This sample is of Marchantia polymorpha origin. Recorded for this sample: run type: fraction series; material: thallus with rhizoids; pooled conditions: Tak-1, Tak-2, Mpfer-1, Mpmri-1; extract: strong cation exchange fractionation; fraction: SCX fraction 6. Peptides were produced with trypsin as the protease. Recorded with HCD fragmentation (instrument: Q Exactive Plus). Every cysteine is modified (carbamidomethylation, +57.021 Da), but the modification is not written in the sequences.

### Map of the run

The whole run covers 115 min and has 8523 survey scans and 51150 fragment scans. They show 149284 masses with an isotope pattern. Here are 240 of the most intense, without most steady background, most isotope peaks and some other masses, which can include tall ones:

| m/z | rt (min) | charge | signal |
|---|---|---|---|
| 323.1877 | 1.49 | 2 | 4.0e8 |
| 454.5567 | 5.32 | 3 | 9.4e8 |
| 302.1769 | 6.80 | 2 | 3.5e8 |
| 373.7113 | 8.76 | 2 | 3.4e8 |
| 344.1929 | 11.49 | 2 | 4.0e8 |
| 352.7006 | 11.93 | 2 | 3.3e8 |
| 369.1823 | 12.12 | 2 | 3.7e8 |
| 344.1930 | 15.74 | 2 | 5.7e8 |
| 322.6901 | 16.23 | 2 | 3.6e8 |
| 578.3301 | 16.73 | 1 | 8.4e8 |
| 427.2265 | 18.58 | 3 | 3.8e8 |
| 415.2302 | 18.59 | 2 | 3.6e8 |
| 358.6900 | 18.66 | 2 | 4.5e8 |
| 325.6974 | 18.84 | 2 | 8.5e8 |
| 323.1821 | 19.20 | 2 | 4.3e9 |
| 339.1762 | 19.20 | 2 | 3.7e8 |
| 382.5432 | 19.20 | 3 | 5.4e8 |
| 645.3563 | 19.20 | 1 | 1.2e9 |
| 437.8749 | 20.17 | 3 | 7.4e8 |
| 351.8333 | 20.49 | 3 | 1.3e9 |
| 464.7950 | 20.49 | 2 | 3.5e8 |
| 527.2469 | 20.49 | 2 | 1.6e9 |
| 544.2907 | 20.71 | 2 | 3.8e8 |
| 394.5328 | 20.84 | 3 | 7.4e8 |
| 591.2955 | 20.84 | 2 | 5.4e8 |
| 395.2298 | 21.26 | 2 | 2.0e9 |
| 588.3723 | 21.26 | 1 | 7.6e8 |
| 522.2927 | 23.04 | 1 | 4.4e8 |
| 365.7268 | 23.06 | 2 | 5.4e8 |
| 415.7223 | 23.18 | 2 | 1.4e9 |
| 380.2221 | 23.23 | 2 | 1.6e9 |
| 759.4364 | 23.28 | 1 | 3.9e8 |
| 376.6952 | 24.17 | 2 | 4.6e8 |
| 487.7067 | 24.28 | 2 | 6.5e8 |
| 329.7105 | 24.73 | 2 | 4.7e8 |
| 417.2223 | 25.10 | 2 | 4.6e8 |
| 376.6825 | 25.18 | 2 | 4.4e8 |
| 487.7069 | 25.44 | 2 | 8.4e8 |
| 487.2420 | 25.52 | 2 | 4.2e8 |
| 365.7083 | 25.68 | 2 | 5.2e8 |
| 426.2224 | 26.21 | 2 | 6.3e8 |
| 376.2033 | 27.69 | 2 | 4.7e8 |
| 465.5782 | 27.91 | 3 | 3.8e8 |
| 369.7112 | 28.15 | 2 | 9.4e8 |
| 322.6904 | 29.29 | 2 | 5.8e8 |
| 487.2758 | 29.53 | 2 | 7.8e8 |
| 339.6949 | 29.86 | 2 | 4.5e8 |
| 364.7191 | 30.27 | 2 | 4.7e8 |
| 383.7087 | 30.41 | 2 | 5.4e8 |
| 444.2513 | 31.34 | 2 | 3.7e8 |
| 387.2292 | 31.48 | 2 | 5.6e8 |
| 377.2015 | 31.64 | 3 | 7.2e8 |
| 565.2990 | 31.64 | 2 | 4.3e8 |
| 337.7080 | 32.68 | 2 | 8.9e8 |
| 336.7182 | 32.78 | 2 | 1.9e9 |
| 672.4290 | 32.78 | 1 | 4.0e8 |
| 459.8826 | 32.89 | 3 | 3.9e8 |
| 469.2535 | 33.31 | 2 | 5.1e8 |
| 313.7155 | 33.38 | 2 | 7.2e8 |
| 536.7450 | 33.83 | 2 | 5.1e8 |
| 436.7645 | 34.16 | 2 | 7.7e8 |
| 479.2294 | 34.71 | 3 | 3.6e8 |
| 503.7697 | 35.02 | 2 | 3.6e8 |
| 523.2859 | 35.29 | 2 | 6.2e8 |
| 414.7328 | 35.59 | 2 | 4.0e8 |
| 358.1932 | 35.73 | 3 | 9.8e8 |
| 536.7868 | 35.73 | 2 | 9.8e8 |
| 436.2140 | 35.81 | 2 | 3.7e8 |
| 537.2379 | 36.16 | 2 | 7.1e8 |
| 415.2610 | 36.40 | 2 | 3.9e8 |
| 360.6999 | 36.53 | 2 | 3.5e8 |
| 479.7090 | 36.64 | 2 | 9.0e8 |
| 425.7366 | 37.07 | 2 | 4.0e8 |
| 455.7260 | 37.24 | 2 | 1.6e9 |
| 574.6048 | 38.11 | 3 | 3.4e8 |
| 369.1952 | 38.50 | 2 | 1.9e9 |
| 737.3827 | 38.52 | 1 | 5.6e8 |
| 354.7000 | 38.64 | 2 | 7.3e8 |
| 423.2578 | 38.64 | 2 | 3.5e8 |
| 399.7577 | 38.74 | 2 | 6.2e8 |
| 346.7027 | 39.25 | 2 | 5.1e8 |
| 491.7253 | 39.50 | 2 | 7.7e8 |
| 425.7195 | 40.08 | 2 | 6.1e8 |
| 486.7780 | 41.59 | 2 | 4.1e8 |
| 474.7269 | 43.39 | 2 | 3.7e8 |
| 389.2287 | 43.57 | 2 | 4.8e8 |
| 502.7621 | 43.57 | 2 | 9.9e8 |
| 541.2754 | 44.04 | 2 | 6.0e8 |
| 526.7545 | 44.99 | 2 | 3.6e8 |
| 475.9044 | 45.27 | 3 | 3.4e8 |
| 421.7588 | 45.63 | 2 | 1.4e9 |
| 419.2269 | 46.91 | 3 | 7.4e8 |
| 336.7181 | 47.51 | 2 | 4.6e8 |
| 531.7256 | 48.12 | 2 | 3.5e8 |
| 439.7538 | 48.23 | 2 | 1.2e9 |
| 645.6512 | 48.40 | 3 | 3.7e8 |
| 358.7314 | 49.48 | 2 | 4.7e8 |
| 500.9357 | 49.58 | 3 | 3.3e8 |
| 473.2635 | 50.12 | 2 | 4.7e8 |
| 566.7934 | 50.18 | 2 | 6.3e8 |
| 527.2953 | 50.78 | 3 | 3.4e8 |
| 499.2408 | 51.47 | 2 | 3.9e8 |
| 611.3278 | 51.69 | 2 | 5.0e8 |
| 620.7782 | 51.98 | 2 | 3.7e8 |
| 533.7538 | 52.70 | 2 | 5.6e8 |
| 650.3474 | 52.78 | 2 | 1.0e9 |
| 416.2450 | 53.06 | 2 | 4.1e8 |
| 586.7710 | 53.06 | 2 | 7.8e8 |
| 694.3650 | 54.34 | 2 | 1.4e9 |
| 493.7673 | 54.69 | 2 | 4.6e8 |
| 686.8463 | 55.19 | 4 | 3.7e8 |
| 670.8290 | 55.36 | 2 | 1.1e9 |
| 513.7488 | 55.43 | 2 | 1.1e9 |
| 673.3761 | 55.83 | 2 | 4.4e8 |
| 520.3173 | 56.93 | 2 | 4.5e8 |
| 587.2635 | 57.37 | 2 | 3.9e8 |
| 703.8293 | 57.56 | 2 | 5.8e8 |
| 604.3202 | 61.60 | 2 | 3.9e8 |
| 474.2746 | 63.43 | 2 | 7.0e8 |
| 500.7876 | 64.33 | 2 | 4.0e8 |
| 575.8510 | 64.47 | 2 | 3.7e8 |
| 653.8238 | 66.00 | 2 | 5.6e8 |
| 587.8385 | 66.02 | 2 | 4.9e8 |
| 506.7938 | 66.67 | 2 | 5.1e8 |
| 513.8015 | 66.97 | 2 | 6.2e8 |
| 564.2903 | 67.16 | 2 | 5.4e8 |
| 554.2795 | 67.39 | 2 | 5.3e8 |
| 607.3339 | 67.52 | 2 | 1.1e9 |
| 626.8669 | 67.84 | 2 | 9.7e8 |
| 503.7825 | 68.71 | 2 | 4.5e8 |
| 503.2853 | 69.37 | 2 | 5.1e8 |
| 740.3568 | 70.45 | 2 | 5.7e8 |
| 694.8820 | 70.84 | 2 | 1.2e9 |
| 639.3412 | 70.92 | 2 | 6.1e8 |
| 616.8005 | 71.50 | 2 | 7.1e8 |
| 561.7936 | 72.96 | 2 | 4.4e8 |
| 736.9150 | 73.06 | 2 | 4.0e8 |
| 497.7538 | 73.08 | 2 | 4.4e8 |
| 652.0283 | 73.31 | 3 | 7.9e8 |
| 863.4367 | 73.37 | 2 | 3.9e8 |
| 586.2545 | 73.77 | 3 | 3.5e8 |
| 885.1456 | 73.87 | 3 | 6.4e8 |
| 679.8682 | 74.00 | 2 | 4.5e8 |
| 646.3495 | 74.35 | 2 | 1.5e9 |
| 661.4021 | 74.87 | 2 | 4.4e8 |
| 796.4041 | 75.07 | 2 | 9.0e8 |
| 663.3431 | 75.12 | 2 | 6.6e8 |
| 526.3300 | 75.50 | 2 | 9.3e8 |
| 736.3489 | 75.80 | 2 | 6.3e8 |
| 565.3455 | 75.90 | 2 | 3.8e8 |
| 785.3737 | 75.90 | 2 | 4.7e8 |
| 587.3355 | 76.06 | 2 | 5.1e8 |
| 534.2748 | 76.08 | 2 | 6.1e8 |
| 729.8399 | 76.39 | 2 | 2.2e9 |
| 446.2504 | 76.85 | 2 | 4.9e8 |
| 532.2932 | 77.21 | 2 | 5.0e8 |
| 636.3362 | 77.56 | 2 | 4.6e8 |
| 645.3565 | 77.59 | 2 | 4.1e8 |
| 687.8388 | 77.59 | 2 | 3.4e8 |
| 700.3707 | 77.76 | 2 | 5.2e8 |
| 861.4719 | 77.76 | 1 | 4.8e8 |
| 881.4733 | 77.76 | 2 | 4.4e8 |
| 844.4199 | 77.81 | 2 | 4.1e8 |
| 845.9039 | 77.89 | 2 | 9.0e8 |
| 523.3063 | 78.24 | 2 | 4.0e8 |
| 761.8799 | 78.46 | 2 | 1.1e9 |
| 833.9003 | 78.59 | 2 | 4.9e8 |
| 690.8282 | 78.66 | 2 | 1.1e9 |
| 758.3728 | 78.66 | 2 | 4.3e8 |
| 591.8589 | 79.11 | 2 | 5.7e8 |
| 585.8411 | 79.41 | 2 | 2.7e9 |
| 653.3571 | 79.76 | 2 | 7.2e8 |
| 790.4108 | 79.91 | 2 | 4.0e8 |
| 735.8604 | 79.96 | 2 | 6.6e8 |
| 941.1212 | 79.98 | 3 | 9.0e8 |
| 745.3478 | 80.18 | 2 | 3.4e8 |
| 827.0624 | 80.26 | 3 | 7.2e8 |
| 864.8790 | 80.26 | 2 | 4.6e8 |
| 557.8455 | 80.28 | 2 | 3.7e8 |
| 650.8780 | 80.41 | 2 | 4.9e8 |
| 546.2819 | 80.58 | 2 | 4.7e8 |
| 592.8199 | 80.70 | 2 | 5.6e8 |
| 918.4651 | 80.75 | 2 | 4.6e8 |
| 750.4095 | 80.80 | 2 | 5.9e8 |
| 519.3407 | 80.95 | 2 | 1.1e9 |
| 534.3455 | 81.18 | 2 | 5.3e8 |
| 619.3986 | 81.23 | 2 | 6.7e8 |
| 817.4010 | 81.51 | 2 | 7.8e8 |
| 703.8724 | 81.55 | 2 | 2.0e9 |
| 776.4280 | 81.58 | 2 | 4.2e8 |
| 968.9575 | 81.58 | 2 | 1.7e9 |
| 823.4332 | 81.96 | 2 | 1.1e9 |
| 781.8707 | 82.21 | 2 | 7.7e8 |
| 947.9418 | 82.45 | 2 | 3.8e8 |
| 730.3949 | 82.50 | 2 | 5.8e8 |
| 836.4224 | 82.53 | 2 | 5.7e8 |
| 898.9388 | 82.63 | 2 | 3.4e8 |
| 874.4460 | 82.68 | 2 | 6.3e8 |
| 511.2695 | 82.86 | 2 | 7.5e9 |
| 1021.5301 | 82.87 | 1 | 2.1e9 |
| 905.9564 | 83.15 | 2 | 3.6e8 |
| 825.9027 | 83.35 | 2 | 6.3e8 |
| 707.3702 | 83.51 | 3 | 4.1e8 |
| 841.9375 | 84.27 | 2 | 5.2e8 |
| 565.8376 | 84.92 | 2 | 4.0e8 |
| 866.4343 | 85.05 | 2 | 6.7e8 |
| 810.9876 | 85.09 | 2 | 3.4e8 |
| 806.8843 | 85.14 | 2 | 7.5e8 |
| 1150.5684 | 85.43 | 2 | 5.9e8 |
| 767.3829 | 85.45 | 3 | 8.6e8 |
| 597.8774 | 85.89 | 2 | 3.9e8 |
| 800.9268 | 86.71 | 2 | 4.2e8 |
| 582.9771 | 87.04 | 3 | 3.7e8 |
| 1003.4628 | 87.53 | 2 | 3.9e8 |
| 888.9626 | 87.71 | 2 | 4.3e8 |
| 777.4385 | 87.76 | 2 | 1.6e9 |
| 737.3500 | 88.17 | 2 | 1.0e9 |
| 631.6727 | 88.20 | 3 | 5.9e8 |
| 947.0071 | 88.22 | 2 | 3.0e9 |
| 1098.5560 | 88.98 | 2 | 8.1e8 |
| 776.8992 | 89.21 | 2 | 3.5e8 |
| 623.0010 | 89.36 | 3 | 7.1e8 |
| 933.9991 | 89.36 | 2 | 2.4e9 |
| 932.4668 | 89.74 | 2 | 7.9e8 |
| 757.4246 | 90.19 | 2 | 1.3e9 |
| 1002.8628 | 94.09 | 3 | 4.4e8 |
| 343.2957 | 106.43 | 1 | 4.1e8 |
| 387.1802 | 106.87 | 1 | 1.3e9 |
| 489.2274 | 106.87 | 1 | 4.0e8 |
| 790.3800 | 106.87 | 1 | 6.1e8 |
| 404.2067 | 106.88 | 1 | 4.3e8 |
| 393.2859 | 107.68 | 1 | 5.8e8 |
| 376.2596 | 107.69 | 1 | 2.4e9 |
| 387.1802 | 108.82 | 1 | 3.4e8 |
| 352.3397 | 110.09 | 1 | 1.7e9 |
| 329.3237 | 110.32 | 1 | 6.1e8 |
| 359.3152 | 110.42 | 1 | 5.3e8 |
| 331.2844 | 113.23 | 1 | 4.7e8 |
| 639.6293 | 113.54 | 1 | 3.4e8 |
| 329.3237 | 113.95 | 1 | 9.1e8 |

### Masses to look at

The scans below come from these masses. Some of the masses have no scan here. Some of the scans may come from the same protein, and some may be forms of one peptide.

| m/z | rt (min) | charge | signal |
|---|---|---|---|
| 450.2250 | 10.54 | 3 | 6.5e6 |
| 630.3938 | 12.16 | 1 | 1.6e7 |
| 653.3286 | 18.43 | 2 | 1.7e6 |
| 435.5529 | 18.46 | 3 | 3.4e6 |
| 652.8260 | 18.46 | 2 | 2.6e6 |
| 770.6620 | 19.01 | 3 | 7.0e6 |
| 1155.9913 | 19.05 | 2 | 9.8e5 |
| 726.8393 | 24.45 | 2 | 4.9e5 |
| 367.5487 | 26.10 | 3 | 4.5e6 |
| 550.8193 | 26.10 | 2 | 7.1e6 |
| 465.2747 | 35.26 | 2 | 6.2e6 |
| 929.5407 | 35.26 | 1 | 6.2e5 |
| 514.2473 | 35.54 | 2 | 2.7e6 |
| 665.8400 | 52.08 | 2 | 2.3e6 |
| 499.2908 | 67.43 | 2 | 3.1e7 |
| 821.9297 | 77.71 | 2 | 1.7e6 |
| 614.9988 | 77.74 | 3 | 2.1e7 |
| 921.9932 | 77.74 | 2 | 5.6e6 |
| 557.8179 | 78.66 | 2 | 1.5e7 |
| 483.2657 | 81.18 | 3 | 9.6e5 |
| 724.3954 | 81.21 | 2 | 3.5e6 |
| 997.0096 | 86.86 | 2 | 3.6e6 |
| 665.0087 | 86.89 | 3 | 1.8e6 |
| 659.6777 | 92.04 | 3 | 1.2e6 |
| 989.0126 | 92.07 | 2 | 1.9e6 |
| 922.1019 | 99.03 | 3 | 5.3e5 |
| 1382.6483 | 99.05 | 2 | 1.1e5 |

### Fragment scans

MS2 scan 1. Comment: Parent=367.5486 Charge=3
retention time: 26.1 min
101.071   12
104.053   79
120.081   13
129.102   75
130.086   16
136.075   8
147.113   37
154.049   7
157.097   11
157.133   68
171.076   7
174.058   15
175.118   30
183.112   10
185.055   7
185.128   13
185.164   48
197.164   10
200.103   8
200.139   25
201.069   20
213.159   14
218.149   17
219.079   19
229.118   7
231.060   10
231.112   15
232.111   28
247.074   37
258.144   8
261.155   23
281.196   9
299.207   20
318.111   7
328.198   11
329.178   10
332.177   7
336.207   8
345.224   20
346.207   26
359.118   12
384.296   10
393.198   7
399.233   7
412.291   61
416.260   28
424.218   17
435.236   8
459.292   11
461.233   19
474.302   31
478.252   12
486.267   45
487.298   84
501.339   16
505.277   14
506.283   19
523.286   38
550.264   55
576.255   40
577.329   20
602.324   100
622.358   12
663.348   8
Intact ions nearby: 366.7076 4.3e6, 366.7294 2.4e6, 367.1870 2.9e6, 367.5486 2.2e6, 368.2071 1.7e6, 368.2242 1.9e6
Annotation: 147.113 is y1 +K; 218.149 is y2 +A; 346.207 is y3 +Q; 461.233 is y4 +D; 576.255 is y5 +D; 200.139 is b2 +KA; 299.207 is b3 +V; 412.291 is b4 +L; 129.102 is y1-H2O; 130.086 is y1-NH3; 328.198 is y3-H2O; 329.178 is y3-NH3; 478.252 is y9-NH3^2+; 183.112 is b2-NH3; 281.196 is b3-H2O; 384.296 is a4; 359.118 is DDQ internal; 101.071 is imm Q
Best candidate: KAVLLDDQAK 0.99
Source protein: Endopeptidase Clp (AXG93_1793s1010, A0A176WHW8)

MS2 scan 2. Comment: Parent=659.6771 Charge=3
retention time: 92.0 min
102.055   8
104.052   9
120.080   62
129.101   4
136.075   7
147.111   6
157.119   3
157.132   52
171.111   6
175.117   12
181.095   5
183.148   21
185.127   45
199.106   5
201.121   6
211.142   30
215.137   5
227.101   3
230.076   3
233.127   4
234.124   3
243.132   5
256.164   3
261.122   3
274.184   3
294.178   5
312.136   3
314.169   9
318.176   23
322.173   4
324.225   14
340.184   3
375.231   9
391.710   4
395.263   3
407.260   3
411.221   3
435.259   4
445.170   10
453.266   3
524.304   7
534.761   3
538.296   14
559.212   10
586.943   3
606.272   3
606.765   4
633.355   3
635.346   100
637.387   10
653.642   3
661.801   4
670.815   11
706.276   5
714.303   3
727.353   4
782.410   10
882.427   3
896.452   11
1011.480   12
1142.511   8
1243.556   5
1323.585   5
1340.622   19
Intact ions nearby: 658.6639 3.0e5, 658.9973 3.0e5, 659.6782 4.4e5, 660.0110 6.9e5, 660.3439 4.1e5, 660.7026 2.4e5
Annotation: 175.117 is y1 +R; 274.184 is y2 +V; 375.231 is y3 +T; 538.296 is y4 +Y; 635.346 is y5 +P; 318.176 is y5^2+; 782.410 is y6 +F; 391.710 is y6^2+; 896.452 is y7 +N; 1011.480 is y8 +D; 1142.511 is y9 +M; 1243.556 is y10 +T; 1340.622 is y11 +P; 670.815 is y11^2+; 727.353 is y12^2+ +L; 185.127 is b2 +AL; 314.169 is b3 +E; 411.221 is b4 +P; 524.304 is b5 +I; 637.387 is b6 +L; 1323.585 is y11-NH3; 661.801 is y11-H2O^2+; 157.132 is a2; 171.111 is PT-CO internal; 181.095 is PT-H2O internal; 183.148 is PI-CO internal; 199.106 is PT internal; 201.121 is TV internal; 211.142 is PI internal; 215.137 is LE-CO internal; 227.101 is EP internal; 230.076 is DN internal; 233.127 is PY-CO internal; 243.132 is LE internal; 261.122 is PY internal; 322.173 is LEP-H2O internal; 324.225 is PIL internal; 340.184 is LEP internal; 445.170 is PTMD internal; 453.266 is LEPI internal; 559.212 is PTMDN internal; 706.276 is PTMDNF internal; 102.055 is imm E; 104.052 is imm M; 120.080 is imm F; 136.075 is imm Y
Best candidate: ALEPILPTMDNFPYTVR 0.99
Source protein: Endopeptidase Clp (AXG93_1793s1010, A0A176WHW8)

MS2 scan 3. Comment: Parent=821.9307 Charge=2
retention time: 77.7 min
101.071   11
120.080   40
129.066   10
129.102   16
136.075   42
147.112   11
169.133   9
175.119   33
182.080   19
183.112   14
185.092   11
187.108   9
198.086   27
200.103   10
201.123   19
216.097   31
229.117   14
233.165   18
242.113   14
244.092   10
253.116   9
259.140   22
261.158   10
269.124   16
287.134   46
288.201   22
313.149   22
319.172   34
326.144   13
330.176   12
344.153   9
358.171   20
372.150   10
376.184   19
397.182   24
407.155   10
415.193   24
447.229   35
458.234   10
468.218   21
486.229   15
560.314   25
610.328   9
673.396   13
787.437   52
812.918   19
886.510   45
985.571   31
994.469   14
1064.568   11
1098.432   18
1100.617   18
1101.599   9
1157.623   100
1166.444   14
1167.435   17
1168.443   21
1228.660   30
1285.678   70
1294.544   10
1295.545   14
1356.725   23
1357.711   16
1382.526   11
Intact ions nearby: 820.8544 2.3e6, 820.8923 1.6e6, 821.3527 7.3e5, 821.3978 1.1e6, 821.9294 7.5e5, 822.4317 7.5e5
Annotation: 175.119 is y1 +R; 319.172 is y3 +GS; 447.229 is y4 +Q; 560.314 is y5 +I; 673.396 is y6 +L; 787.437 is y7 +N; 886.510 is y8 +V; 985.571 is y9 +V; 1157.623 is y11 +GD; 1228.660 is y12 +A; 1285.678 is y13 +G; 1356.725 is y14 +A; 216.097 is b3 +ASG; 287.134 is b4 +A; 358.171 is b5 +A; 415.193 is b6 +G; 486.229 is b7 +A; 198.086 is b3-H2O; 269.124 is b4-H2O; 397.182 is b6-H2O; 468.218 is b7-H2O; 259.140 is a4; 330.176 is a5; 458.234 is a7; 812.918 is p-H2O^2+; 129.066 is GA internal; 200.103 is GAA internal; 244.092 is AGD internal; 101.071 is imm Q
Best candidate: ASGAAGAGDVVNLIQGSR 0.99
Source protein: AAA+ ATPase domain-containing protein (Mp_6g08350, A0AAF6BPV1)

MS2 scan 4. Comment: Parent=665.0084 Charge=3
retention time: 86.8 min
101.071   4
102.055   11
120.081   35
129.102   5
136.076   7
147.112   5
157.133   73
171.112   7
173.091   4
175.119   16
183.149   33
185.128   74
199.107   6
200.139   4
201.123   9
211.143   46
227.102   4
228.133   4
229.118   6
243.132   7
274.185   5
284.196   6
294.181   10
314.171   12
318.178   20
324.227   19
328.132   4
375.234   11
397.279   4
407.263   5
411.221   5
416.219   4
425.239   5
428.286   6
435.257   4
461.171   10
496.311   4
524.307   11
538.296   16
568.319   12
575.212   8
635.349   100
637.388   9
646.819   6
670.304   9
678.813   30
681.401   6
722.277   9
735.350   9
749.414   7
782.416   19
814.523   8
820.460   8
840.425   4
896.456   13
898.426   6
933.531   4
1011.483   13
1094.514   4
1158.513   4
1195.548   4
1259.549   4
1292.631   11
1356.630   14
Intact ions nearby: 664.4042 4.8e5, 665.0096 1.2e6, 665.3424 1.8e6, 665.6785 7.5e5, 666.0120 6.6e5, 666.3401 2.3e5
Compared with scan 2, the neutral mass is about 15.99 Da heavier. The peaks in common include that scan's y2, y3, y4, y5, y5^2+, y6, y7 and y8. Shifted by that mass, divided by the ion's charge: scan 2's y9 to 1158.513, y11 to 1356.630, y11^2+ to 678.813, y12^2+ to 735.350.
Annotation: 175.119 is y1 +R; 274.185 is y2 +V; 375.234 is y3 +T; 538.296 is y4 +Y; 635.349 is y5 +P; 318.178 is y5^2+; 782.416 is y6 +F; 896.456 is y7 +N; 1011.483 is y8 +D; 1158.513 is y9 +M[Oxidation]; 1356.630 is y11 +PT; 678.813 is y11^2+; 735.350 is y12^2+ +L; 840.425 is y14^2+ +PI; 185.128 is b2 +AL; 314.171 is b3 +E; 411.221 is b4 +P; 524.307 is b5 +I; 637.388 is b6 +L; 646.819 is y11-CH4SO^2+; 670.304 is y11-NH3^2+; 157.133 is a2; 496.311 is a5; 171.112 is PT-CO internal; 183.149 is PI-CO internal; 199.107 is PT internal; 201.123 is TV internal; 211.143 is PI internal; 227.102 is EP internal; 243.132 is LE internal; 324.227 is PIL internal; 461.171 is PTM[Oxidation]D internal; 575.212 is PTM[Oxidation]DN internal; 722.277 is PTM[Oxidation]DNF internal; 102.055 is imm E; 120.081 is imm F; 136.076 is imm Y
Best candidate: ALEPILPTM[Oxidation]DNFPYTVR 0.99
Source protein: Endopeptidase Clp (AXG93_1793s1010, A0A176WHW8)

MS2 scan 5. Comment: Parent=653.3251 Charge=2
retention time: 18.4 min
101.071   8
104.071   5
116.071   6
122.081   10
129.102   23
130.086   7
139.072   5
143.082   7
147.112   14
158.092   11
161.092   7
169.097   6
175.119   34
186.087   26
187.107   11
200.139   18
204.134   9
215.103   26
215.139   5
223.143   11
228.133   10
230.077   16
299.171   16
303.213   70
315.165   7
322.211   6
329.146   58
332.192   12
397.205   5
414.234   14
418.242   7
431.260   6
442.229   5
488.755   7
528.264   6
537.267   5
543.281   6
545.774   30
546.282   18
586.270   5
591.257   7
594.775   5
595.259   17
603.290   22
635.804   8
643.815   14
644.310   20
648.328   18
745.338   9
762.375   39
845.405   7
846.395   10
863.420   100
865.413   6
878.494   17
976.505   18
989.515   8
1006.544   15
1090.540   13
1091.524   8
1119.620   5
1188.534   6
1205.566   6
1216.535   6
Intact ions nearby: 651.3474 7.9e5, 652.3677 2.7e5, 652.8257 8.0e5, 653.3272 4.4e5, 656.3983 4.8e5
Annotation: 175.119 is y1 +R; 303.213 is y2 +K; 418.242 is y3 +D; 648.328 is y5 +TE; 762.375 is y6 +N; 863.420 is y7 +T; 976.505 is y8 +L; 488.755 is y8^2+; 1090.540 is y9 +N; 545.774 is y9^2+; 1205.566 is y10 +D; 603.290 is y10^2+; 215.103 is b2 +VD; 329.146 is b3 +N; 442.229 is b4 +L; 543.281 is b5 +T; 158.092 is y1-NH3; 745.338 is y6-NH3; 845.405 is y7-H2O; 846.395 is y7-NH3; 537.267 is y9-NH3^2+; 1188.534 is y10-NH3; 594.775 is y10-NH3^2+; 187.107 is a2; 414.234 is a4; 643.815 is p-H2O^2+; 644.310 is p-NH3^2+; 200.139 is NL-CO internal; 215.139 is LT internal; 228.133 is NL internal; 230.077 is DN internal
Best candidate: VDNLTNTEDKR at M+1 0.99
Source protein: Endopeptidase Clp (AXG93_1793s1010, A0A176WHW8)

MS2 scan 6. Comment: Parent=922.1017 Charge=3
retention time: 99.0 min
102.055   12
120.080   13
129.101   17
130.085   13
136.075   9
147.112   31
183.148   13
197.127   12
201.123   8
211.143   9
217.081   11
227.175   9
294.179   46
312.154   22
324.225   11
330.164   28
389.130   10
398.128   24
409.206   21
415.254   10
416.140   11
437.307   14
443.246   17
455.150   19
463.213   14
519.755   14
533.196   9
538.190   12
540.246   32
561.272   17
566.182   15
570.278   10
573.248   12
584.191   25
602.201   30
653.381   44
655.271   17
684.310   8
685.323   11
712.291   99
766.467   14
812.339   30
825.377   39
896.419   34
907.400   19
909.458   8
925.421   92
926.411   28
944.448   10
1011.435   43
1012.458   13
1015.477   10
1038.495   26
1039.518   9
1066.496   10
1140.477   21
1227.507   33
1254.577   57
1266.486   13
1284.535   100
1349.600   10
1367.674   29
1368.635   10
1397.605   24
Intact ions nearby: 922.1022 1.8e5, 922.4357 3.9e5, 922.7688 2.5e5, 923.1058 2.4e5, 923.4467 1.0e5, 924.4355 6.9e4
Annotation: 147.112 is y1 +K; 294.179 is y2 +F; 409.206 is y3 +D; 540.246 is y4 +M; 655.271 is y5 +D; 712.291 is y6 +G; 825.377 is y7 +L; 896.419 is y8 +A; 1011.435 is y9 +D; 1140.477 is y10 +E; 1227.507 is y11 +S; 1284.535 is y12 +G; 1397.605 is y13 +L; 416.140 is b5; 602.201 is b7 +GE; 812.339 is b9 +PL; 925.421 is b10 +I; 1038.495 is b11 +L; 1254.577 is b13 +TD; 1367.674 is b14 +I; 129.101 is y1-H2O; 130.085 is y1-NH3; 398.128 is b5-H2O; 455.150 is b6-H2O; 584.191 is b7-H2O; 907.400 is b10-H2O; 102.055 is a1; 183.148 is PL-CO internal; 211.143 is PL internal; 217.081 is TD internal; 227.175 is LI internal; 312.154 is LTD-H2O internal; 324.225 is PLI internal; 330.164 is LTD internal; 389.130 is GSED internal; 437.307 is PLIL internal; 443.246 is ILTD internal; 653.381 is PLILTD internal; 120.080 is imm F
Best candidate: EGGGDGEPLILTDILGSEDALGDMDFK 0.99
Source protein: Endopeptidase Clp (AXG93_1793s1010, A0A176WHW8)

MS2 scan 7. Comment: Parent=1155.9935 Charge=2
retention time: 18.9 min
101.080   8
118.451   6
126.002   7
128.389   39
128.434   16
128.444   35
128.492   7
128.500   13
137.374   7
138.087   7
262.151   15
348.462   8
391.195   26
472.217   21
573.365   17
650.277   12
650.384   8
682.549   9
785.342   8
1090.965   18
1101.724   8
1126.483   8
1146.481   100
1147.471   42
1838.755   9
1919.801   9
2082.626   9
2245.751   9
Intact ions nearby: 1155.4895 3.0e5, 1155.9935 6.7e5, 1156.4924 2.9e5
Annotation: 262.151 is y2 +SR; 391.195 is y3 +E; 650.277 is y6 +GSD; 1838.755 is y18; 1090.965 is y21^2+ +RGE; 472.217 is b4; 785.342 is b7 +PSE; 1919.801 is b19; 1146.481 is p-H2O^2+
Best candidate: ERGEPSEGSAQSTQSEGSDESR at M+1 0.90
Source protein: Endopeptidase Clp (AXG93_1793s1010, A0A176WHW8)

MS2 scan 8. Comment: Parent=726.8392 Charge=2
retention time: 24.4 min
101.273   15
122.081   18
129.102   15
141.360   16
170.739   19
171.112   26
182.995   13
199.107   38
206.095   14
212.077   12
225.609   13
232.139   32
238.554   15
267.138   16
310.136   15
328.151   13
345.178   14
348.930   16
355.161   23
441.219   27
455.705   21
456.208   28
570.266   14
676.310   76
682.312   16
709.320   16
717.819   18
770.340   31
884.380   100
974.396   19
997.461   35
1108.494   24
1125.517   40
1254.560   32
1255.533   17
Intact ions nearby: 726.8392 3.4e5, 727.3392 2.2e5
Annotation: 441.219 is y3 +HER; 570.266 is y4 +E; 770.340 is y6 +AE; 884.380 is y7 +N; 997.461 is y8 +I; 1125.517 is y9 +Q; 1254.560 is y10 +E; 676.310 is y11^2+ +P; 199.107 is b2 +TP; 328.151 is b3 +E; 456.208 is b4 +Q; 1108.494 is y9-NH3; 310.136 is b3-H2O; 171.112 is a2; 355.161 is PEQ internal
Best candidate: TPEQINAEEHER 0.99
Source protein: Uncharacterized protein (AXG93_107s1260, A0A176WJA8)

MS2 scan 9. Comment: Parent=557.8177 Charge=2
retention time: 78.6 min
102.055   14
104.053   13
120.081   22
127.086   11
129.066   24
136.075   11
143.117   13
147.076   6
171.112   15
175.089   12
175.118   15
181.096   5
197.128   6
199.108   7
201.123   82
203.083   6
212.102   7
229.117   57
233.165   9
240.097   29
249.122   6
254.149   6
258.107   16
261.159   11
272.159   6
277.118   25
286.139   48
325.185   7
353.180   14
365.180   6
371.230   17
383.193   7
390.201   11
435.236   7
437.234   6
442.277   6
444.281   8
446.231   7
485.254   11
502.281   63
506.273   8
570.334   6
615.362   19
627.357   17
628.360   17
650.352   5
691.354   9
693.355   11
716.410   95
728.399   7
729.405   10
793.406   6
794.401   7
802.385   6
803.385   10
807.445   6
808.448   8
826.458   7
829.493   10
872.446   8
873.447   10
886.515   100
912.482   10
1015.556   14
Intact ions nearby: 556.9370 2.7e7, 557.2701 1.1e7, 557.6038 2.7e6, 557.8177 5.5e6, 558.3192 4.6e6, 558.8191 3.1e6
Annotation: 175.118 is y1 +R; 502.281 is y4 +PVM; 615.362 is y5 +I; 716.410 is y6 +T; 829.493 is y7 +I; 886.515 is y8 +G; 1015.556 is y9 +E; 229.117 is b2 +VE; 286.139 is b3 +G; 485.254 is y4-NH3; 201.123 is a2; 143.117 is GI-CO internal; 171.112 is GI internal; 197.128 is PV internal; 254.149 is GIT-H2O internal; 272.159 is GIT internal; 102.055 is imm E; 104.053 is imm M
Best candidate: VEGITIPVMR 0.99
Source protein: Endopeptidase Clp (AXG93_1793s1010, A0A176WHW8)

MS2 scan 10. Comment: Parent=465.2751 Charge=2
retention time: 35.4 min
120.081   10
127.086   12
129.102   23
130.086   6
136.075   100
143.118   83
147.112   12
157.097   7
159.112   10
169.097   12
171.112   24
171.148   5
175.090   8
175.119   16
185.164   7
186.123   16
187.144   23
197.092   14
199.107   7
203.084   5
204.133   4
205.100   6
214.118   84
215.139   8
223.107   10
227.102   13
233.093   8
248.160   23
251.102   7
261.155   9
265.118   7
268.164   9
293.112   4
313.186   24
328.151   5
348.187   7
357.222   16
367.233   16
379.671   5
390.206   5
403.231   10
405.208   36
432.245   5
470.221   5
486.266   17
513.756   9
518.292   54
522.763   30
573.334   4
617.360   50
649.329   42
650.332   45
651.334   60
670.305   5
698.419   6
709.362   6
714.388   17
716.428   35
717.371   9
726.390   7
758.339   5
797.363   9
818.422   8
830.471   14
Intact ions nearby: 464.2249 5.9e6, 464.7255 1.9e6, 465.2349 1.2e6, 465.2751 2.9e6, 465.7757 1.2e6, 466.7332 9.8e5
Annotation: 147.112 is y1 +K; 204.133 is y2 +G; 261.155 is y3 +G; 348.187 is y4 +S; 405.208 is y5 +G; 518.292 is y6 +I; 617.360 is y7 +V; 716.428 is y8 +V; 830.471 is y9 +N; 214.118 is b2 +VN; 313.186 is b3 +V; 129.102 is y1-H2O; 130.086 is y1-NH3; 698.419 is y8-H2O; 197.092 is b2-NH3; 186.123 is a2
Best candidate: VNVVIGSGGK 0.99
Source protein: Endopeptidase Clp (AXG93_1793s1010, A0A176WHW8)

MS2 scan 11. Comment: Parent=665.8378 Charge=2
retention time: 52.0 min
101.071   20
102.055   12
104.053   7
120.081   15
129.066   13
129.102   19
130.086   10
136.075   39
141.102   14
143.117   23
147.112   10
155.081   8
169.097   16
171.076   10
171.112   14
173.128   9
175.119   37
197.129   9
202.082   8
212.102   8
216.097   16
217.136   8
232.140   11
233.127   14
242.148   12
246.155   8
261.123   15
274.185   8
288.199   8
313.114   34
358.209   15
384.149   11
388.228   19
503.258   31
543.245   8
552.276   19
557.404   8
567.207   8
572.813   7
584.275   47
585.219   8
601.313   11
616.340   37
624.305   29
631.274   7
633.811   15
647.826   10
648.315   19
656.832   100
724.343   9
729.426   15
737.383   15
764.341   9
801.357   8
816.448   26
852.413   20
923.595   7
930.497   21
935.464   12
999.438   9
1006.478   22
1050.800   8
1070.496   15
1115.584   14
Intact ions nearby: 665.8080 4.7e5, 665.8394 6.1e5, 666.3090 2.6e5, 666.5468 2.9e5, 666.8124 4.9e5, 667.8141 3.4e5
Annotation: 175.119 is y1 +R; 274.185 is y2 +V; 388.228 is y3 +N; 503.258 is y4 +D; 616.340 is y5 +I; 729.426 is y6 +L; 816.448 is y7 +S; 930.497 is y8 +N; 1115.584 is y11 +GGA; 216.097 is b2 +QS; 313.114 is b4-NH3; 384.149 is b5-NH3; 585.219 is b7-NH3; 101.071 is a1; 656.832 is p-H2O^2+; 202.082 is SGG internal
Best candidate: QSGGANSLIDNVR 0.99
Source protein: Uncharacterized protein (AXG93_107s1260, A0A176WJA8)

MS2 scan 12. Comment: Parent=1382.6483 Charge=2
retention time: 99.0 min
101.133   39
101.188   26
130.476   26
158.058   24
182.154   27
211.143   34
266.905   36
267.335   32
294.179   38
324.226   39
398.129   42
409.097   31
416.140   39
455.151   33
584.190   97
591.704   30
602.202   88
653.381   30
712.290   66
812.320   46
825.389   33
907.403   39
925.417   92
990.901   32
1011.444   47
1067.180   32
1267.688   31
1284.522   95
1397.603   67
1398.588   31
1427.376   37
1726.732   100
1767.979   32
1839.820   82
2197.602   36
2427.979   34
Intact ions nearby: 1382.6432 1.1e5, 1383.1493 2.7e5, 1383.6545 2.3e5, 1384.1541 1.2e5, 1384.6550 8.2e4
Same neutral mass as scan 6, at another charge and at about the same time. The peaks in common include scan 6's b7, b10, y2, y6, y7, y9, y12 and y13.
Annotation: 294.179 is y2 +FK; 712.290 is y6; 825.389 is y7 +L; 1011.444 is y9 +DA; 1284.522 is y12 +GSE; 1397.603 is y13 +L; 1839.820 is y17; 416.140 is b5; 602.202 is b7 +GE; 925.417 is b10 +PLI; 398.129 is b5-H2O; 455.151 is b6-H2O; 584.190 is b7-H2O; 907.403 is b10-H2O; 211.143 is PL internal; 324.226 is PLI internal; 653.381 is PLILTD internal
Best candidate: EGGGDGEPLILTDILGSEDALGDMDFK 0.90
Source protein: Endopeptidase Clp (AXG93_1793s1010, A0A176WHW8)

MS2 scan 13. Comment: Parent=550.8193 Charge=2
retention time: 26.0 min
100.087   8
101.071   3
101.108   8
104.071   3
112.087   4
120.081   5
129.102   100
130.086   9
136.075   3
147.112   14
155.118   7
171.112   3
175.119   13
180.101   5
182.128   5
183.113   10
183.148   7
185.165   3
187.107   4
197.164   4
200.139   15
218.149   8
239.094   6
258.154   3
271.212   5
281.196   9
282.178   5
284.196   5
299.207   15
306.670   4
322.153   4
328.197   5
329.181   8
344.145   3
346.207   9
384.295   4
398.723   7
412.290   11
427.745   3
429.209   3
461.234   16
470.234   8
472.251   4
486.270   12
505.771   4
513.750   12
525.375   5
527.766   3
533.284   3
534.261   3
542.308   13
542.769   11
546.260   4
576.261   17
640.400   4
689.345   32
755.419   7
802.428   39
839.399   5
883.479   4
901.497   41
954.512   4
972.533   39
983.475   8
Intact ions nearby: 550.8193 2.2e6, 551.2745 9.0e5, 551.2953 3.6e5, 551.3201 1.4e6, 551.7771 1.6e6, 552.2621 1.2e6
Same neutral mass as scan 1, at another charge and at about the same time. Shared peaks include that scan's b2, b3, b4, y1, y2, y3, y4 and y5.
Annotation: 147.112 is y1 +K; 218.149 is y2 +A; 346.207 is y3 +Q; 461.234 is y4 +D; 576.261 is y5 +D; 689.345 is y6 +L; 802.428 is y7 +L; 901.497 is y8 +V; 972.533 is y9 +A; 200.139 is b2 +KA; 299.207 is b3 +V; 412.290 is b4 +L; 525.375 is b5 +L; 640.400 is b6 +D; 883.479 is b8 +DQ; 129.102 is y1-H2O; 130.086 is y1-NH3; 328.197 is y3-H2O; 329.181 is y3-NH3; 182.128 is b2-H2O; 183.113 is b2-NH3; 281.196 is b3-H2O; 282.178 is b3-NH3; 101.108 is a1; 271.212 is a3; 384.295 is a4; 542.308 is p-NH3^2+; 171.112 is AV internal; 284.196 is AVL internal; 344.145 is LDD internal; 101.071 is imm Q
Best candidate: KAVLLDDQAK 0.99
Source protein: Endopeptidase Clp (AXG93_1793s1010, A0A176WHW8)

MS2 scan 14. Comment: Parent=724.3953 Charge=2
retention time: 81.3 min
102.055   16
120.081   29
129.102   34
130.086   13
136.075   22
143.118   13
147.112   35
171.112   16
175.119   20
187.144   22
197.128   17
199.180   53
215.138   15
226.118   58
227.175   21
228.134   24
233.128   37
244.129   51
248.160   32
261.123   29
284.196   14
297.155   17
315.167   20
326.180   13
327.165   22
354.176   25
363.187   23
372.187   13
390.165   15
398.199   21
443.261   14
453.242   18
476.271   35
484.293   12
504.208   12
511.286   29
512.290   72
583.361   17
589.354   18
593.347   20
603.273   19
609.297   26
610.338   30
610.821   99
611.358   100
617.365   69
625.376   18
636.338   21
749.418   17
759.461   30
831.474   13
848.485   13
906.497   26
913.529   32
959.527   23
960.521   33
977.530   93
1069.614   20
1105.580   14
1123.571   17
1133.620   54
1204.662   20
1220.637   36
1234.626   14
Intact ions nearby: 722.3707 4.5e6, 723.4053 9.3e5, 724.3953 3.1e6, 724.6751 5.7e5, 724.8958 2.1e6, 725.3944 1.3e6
Annotation: 147.112 is y1 +K; 248.160 is y2 +T; 363.187 is y3 +D; 476.271 is y4 +L; 589.354 is y5 +I; 759.461 is y7 +GL; 906.497 is y8 +M[Oxidation]; 977.530 is y9 +A; 1133.620 is y11 +GV; 1204.662 is y12 +A; 244.129 is b3 +GSV; 315.167 is b4 +A; 372.187 is b5 +G; 129.102 is y1-H2O; 130.086 is y1-NH3; 913.529 is y9-CH4SO; 959.527 is y9-H2O; 226.118 is b3-H2O; 297.155 is b4-H2O; 354.176 is b5-H2O; 453.242 is b6-H2O; 228.134 is VAG internal; 284.196 is GLI internal
Best candidate: GSVAGVAM[Oxidation]GLILDTK 0.99
Source protein: Endopeptidase Clp (AXG93_1793s1010, A0A176WHW8)

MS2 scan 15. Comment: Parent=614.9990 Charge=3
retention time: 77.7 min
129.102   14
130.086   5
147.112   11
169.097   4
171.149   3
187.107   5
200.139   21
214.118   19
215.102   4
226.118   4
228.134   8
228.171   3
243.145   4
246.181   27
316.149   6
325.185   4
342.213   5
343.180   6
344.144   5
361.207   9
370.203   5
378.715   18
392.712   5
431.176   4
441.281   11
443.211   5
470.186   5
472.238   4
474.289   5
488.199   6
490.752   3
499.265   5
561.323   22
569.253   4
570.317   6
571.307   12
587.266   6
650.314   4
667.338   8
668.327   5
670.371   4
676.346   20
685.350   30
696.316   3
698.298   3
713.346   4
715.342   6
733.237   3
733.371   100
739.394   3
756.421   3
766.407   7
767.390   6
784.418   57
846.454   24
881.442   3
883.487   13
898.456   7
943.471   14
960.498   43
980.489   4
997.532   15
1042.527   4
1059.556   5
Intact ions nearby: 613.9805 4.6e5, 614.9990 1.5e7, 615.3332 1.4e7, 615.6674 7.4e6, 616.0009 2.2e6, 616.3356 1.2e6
Annotation: 147.112 is y1 +K; 246.181 is y2 +V; 361.207 is y3 +D; 474.289 is y4 +L; 561.323 is y5 +S; 676.346 is y6 +D; 733.371 is y7 +G; 846.454 is y8 +L; 960.498 is y9 +N; 1059.556 is y10 +V; 214.118 is b2 +VN; 342.213 is b3 +K; 441.281 is b4 +V; 685.350 is b6 +ED; 343.180 is b6^2+; 784.418 is b7 +V; 392.712 is b7^2+; 883.487 is b8 +V; 997.532 is b9 +N; 499.265 is b9^2+; 129.102 is y1-H2O; 130.086 is y1-NH3; 228.171 is y2-H2O; 943.471 is y9-NH3; 472.238 is y9-NH3^2+; 571.307 is y11-NH3^2+; 325.185 is b3-NH3; 667.338 is b6-H2O; 668.327 is b6-NH3; 766.407 is b7-H2O; 767.390 is b7-NH3; 490.752 is b9-NH3^2+; 756.421 is a7; 187.107 is DV-CO internal; 200.139 is NL-CO internal; 215.102 is DV internal; 228.134 is NL internal; 243.145 is NK internal; 316.149 is DSL internal; 344.144 is VED internal; 431.176 is DSLD internal; 443.211 is VEDV internal
Best candidate: VNKVEDVVNLGDSLDVK 0.99
Source protein: Endopeptidase Clp (AXG93_1793s1010, A0A176WHW8)

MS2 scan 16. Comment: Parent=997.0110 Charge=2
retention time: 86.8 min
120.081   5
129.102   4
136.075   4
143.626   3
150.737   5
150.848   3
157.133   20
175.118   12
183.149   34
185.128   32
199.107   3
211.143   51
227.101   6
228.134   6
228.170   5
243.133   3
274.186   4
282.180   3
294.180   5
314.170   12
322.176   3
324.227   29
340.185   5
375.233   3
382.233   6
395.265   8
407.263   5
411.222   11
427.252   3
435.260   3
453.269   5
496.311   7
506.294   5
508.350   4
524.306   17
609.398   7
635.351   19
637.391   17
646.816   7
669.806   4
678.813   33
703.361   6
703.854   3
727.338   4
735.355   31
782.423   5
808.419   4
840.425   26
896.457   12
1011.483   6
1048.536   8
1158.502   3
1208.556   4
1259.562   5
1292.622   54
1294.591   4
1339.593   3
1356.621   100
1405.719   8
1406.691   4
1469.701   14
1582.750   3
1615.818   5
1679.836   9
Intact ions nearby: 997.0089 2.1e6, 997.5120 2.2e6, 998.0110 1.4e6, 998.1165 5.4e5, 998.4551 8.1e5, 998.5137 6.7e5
The same neutral mass as scan 4, in a different charge state and at about the same time. Recurring here: scan 4's y5, y6, y7, y8, y11, y11^2+, y12^2+ and y14^2+.
Annotation: 175.118 is y1 +R; 274.186 is y2 +V; 375.233 is y3 +T; 635.351 is y5 +PY; 782.423 is y6 +F; 896.457 is y7 +N; 1011.483 is y8 +D; 1259.562 is y10 +TM[Oxidation]; 1356.621 is y11 +P; 678.813 is y11^2+; 1469.701 is y12 +L; 735.355 is y12^2+; 1679.836 is y14 +PI; 840.425 is y14^2+; 185.128 is b2 +AL; 314.170 is b3 +E; 411.222 is b4 +P; 524.306 is b5 +I; 637.391 is b6 +L; 1292.622 is y11-CH4SO; 1339.593 is y11-NH3; 646.816 is y11-CH4SO^2+; 669.806 is y11-H2O^2+; 703.361 is y12-CH4SO^2+; 808.419 is y14-CH4SO^2+; 506.294 is b5-H2O; 157.133 is a2; 496.311 is a5; 609.398 is a6; 183.149 is PI-CO internal; 199.107 is PT internal; 211.143 is PI internal; 227.101 is EP internal; 243.133 is LE internal; 322.176 is LEP-H2O internal; 324.227 is PIL internal; 340.185 is LEP internal; 453.269 is LEPI internal; 120.081 is imm F; 136.075 is imm Y
Best candidate: ALEPILPTM[Oxidation]DNFPYTVR 0.99
Source protein: Endopeptidase Clp (AXG93_1793s1010, A0A176WHW8)

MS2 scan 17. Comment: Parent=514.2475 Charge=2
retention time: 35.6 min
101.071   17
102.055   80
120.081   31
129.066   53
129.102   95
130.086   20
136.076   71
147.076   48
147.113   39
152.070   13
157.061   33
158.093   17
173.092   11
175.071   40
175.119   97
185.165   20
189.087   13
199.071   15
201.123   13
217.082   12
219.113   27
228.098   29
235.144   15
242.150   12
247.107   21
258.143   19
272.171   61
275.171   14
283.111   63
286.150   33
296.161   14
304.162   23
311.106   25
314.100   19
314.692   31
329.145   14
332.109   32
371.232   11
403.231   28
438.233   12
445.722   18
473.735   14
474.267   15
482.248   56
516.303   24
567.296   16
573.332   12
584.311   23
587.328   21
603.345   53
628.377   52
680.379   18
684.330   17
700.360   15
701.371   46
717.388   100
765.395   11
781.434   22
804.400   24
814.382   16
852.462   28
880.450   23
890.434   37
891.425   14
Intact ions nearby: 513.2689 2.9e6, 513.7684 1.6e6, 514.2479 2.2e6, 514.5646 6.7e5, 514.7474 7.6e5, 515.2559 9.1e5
Annotation: 175.119 is y1 +R; 304.162 is y2 +E; 403.231 is y3 +V; 603.345 is y5 +SL; 717.388 is y6 +N; 880.450 is y7 +Y; 311.106 is b2 +M[Oxidation]Y; 158.093 is y1-NH3; 286.150 is y2-H2O; 700.360 is y6-NH3; 247.107 is b2-CH4SO; 283.111 is a2; 482.248 is p-CH4SO^2+; 102.055 is imm E; 136.076 is imm Y
Best candidate: M[Oxidation]YNSLVER 0.99
Source protein: Mitochondrial import inner membrane translocase subunit (AXG93_1913s1960, A0A176WJQ3)

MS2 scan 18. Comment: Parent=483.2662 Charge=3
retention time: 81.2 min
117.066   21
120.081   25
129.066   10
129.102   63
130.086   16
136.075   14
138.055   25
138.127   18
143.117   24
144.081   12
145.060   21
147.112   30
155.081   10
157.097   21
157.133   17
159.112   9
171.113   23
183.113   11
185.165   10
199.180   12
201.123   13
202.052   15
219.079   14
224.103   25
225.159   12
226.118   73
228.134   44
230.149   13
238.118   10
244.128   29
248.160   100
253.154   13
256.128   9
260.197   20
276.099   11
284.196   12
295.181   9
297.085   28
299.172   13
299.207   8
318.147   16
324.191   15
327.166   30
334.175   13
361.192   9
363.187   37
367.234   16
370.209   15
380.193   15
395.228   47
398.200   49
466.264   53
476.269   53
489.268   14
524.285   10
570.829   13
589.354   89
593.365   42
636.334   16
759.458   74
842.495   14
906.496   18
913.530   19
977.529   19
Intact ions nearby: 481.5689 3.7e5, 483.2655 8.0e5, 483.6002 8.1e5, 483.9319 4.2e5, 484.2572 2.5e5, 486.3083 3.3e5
Same neutral mass as scan 14, in a different charge state and at about the same time. Shared peaks include scan 14's y1, y2, y3, y4, y5, y7, y8 and y9.
Annotation: 147.112 is y1 +K; 248.160 is y2 +T; 363.187 is y3 +D; 476.269 is y4 +L; 589.354 is y5 +I; 295.181 is y5^2+; 759.458 is y7 +GL; 906.496 is y8 +M[Oxidation]; 977.529 is y9 +A; 489.268 is y9^2+; 145.060 is b2 +GS; 244.128 is b3 +V; 129.102 is y1-H2O; 130.086 is y1-NH3; 230.149 is y2-H2O; 842.495 is y8-CH4SO; 913.530 is y9-CH4SO; 226.118 is b3-H2O; 524.285 is b7-H2O; 117.066 is a2; 129.066 is AG internal; 143.117 is VA-CO internal; 157.097 is GV internal; 171.113 is VA internal; 219.079 is AM[Oxidation] internal; 228.134 is VAG internal; 276.099 is AM[Oxidation]G internal; 284.196 is GLI internal; 299.172 is AGVA internal; 318.147 is VAM[Oxidation] internal
Best candidate: GSVAGVAM[Oxidation]GLILDTK 0.99
Source protein: Endopeptidase Clp (AXG93_1793s1010, A0A176WHW8)

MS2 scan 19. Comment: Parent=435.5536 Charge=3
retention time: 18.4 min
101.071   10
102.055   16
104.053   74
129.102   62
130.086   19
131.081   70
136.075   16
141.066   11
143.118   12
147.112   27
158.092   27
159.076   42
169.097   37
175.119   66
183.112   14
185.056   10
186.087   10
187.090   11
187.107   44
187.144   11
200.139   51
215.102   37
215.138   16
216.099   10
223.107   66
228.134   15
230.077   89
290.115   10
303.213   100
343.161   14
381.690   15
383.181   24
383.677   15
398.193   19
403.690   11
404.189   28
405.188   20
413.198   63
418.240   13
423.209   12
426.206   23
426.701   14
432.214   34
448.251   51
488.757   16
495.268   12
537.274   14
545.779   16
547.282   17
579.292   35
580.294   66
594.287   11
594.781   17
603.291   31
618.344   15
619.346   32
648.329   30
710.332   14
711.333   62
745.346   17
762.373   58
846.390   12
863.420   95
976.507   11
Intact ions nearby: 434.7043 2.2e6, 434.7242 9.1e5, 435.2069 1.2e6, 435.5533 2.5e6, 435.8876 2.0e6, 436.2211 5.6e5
Annotation: 175.119 is y1 +R; 303.213 is y2 +K; 418.240 is y3 +D; 547.282 is y4 +E; 648.329 is y5 +T; 762.373 is y6 +N; 381.690 is y6^2+; 863.420 is y7 +T; 432.214 is y7^2+; 976.507 is y8 +L; 488.757 is y8^2+; 545.779 is y9^2+ +N; 603.291 is y10^2+ +D; 215.102 is b2 +VD; 158.092 is y1-NH3; 745.346 is y6-NH3; 846.390 is y7-NH3; 423.209 is y7-H2O^2+; 594.287 is y10-H2O^2+; 594.781 is y10-NH3^2+; 187.107 is a2; 343.161 is DNL internal; 102.055 is imm E
Best candidate: VDNLTNTEDKR 0.99
Source protein: Endopeptidase Clp (AXG93_1793s1010, A0A176WHW8)

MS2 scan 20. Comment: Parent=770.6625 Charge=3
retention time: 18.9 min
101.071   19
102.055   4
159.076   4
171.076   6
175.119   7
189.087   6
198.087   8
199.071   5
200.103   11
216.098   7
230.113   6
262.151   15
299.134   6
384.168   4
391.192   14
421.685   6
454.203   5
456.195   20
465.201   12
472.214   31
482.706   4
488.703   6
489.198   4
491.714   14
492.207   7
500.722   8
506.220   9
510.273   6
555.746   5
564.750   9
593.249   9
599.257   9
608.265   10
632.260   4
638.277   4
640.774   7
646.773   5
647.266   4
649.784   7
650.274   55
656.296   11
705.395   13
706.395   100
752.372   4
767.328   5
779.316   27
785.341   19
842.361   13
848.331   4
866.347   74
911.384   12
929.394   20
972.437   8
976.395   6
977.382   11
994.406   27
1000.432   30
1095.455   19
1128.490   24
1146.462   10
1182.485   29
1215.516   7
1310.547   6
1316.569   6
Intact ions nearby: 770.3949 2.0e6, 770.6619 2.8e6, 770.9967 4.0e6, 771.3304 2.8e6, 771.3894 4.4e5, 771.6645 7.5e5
Annotation: 175.119 is y1 +R; 262.151 is y2 +S; 391.192 is y3 +E; 506.220 is y4 +D; 593.249 is y5 +S; 650.274 is y6 +G; 779.316 is y7 +E; 866.347 is y8 +S; 994.406 is y9 +Q; 1095.455 is y10 +T; 1182.485 is y11 +S; 1310.547 is y12 +Q; 472.214 is b4; 656.296 is b6 +PS; 785.341 is b7 +E; 842.361 is b8 +G; 421.685 is b8^2+; 929.394 is b9 +S; 465.201 is b9^2+; 1000.432 is b10 +A; 500.722 is b10^2+; 1128.490 is b11 +Q; 564.750 is b11^2+; 1215.516 is b12 +S; 608.265 is b12^2+; 1316.569 is b13 +T; 489.198 is y4-NH3; 632.260 is y6-H2O; 848.331 is y8-H2O; 976.395 is y9-H2O; 977.382 is y9-NH3; 488.703 is y9-H2O^2+; 646.773 is y12-H2O^2+; 647.266 is y12-NH3^2+; 454.203 is b4-H2O; 767.328 is b7-H2O; 384.168 is b7-H2O^2+; 911.384 is b9-H2O; 456.195 is b9-H2O^2+; 491.714 is b10-H2O^2+; 492.207 is b10-NH3^2+; 555.746 is b11-H2O^2+; 599.257 is b12-H2O^2+; 649.784 is b13-H2O^2+; 102.055 is a1; 972.437 is a10; 159.076 is SA internal; 171.076 is ST-H2O internal; 189.087 is ST internal; 198.087 is QS-H2O internal; 200.103 is AQ internal; 216.098 is QS internal; 230.113 is TQ internal; 101.071 is imm Q
Best candidate: ERGEPSEGSAQSTQSEGSDESR 0.99
Source protein: Endopeptidase Clp (AXG93_1793s1010, A0A176WHW8)

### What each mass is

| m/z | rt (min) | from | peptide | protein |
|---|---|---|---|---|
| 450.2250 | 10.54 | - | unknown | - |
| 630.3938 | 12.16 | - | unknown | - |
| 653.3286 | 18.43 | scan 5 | VDNLTNTEDKR at M+1 | Endopeptidase Clp (A0A176WHW8) |
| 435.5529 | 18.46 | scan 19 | VDNLTNTEDKR | Endopeptidase Clp (A0A176WHW8) |
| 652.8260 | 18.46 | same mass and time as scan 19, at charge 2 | VDNLTNTEDKR | Endopeptidase Clp (A0A176WHW8) |
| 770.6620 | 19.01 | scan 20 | ERGEPSEGSAQSTQSEGSDESR | Endopeptidase Clp (A0A176WHW8) |
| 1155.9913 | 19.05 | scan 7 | ERGEPSEGSAQSTQSEGSDESR at M+1 | Endopeptidase Clp (A0A176WHW8) |
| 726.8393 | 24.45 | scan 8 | TPEQINAEEHER | Uncharacterized protein (A0A176WJA8) |
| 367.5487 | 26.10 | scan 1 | KAVLLDDQAK | Endopeptidase Clp (A0A176WHW8) |
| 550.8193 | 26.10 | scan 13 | KAVLLDDQAK | Endopeptidase Clp (A0A176WHW8) |
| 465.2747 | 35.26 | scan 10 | VNVVIGSGGK | Endopeptidase Clp (A0A176WHW8) |
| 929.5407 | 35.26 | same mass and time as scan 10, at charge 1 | VNVVIGSGGK | Endopeptidase Clp (A0A176WHW8) |
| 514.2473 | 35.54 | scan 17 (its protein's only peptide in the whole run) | M[Oxidation]YNSLVER | Mitochondrial import inner membrane translocase subunit (A0A176WJQ3) (rests on one peptide) |
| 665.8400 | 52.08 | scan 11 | QSGGANSLIDNVR | Uncharacterized protein (A0A176WJA8) |
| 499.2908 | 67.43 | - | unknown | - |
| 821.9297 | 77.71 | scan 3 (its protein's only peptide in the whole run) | ASGAAGAGDVVNLIQGSR | AAA+ ATPase domain-containing protein (A0AAF6BPV1) (rests on one peptide) |
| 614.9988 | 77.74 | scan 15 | VNKVEDVVNLGDSLDVK | Endopeptidase Clp (A0A176WHW8) |
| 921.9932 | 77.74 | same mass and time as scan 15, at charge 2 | VNKVEDVVNLGDSLDVK | Endopeptidase Clp (A0A176WHW8) |
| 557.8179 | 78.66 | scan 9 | VEGITIPVMR | Endopeptidase Clp (A0A176WHW8) |
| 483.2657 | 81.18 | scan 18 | GSVAGVAM[Oxidation]GLILDTK | Endopeptidase Clp (A0A176WHW8) |
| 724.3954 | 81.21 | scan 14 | GSVAGVAM[Oxidation]GLILDTK | Endopeptidase Clp (A0A176WHW8) |
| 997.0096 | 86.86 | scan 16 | ALEPILPTM[Oxidation]DNFPYTVR | Endopeptidase Clp (A0A176WHW8) |
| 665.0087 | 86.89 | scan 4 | ALEPILPTM[Oxidation]DNFPYTVR | Endopeptidase Clp (A0A176WHW8) |
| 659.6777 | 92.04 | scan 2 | ALEPILPTMDNFPYTVR | Endopeptidase Clp (A0A176WHW8) |
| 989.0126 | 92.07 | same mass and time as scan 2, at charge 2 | ALEPILPTMDNFPYTVR | Endopeptidase Clp (A0A176WHW8) |
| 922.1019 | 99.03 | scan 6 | EGGGDGEPLILTDILGSEDALGDMDFK | Endopeptidase Clp (A0A176WHW8) |
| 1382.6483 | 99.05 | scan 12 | EGGGDGEPLILTDILGSEDALGDMDFK | Endopeptidase Clp (A0A176WHW8) |

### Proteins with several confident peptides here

- Scans 1, 2, 4, 5, 6, 7, 9, 10, 12, 13, 14, 15, 16, 18, 19 and 20: 9 peptides of Endopeptidase Clp (AXG93_1793s1010, A0A176WHW8). These scans cover residues 932-942, 978-994, 1027-1068, 1085-1094, 1139-1148, 1235-1251 and 1266-1297 of its 1311 residues.
- Scans 8 and 11: 2 peptides of Uncharacterized protein (AXG93_107s1260, A0A176WJA8). These scans cover residues 150-162 and 197-208 of its 258 residues.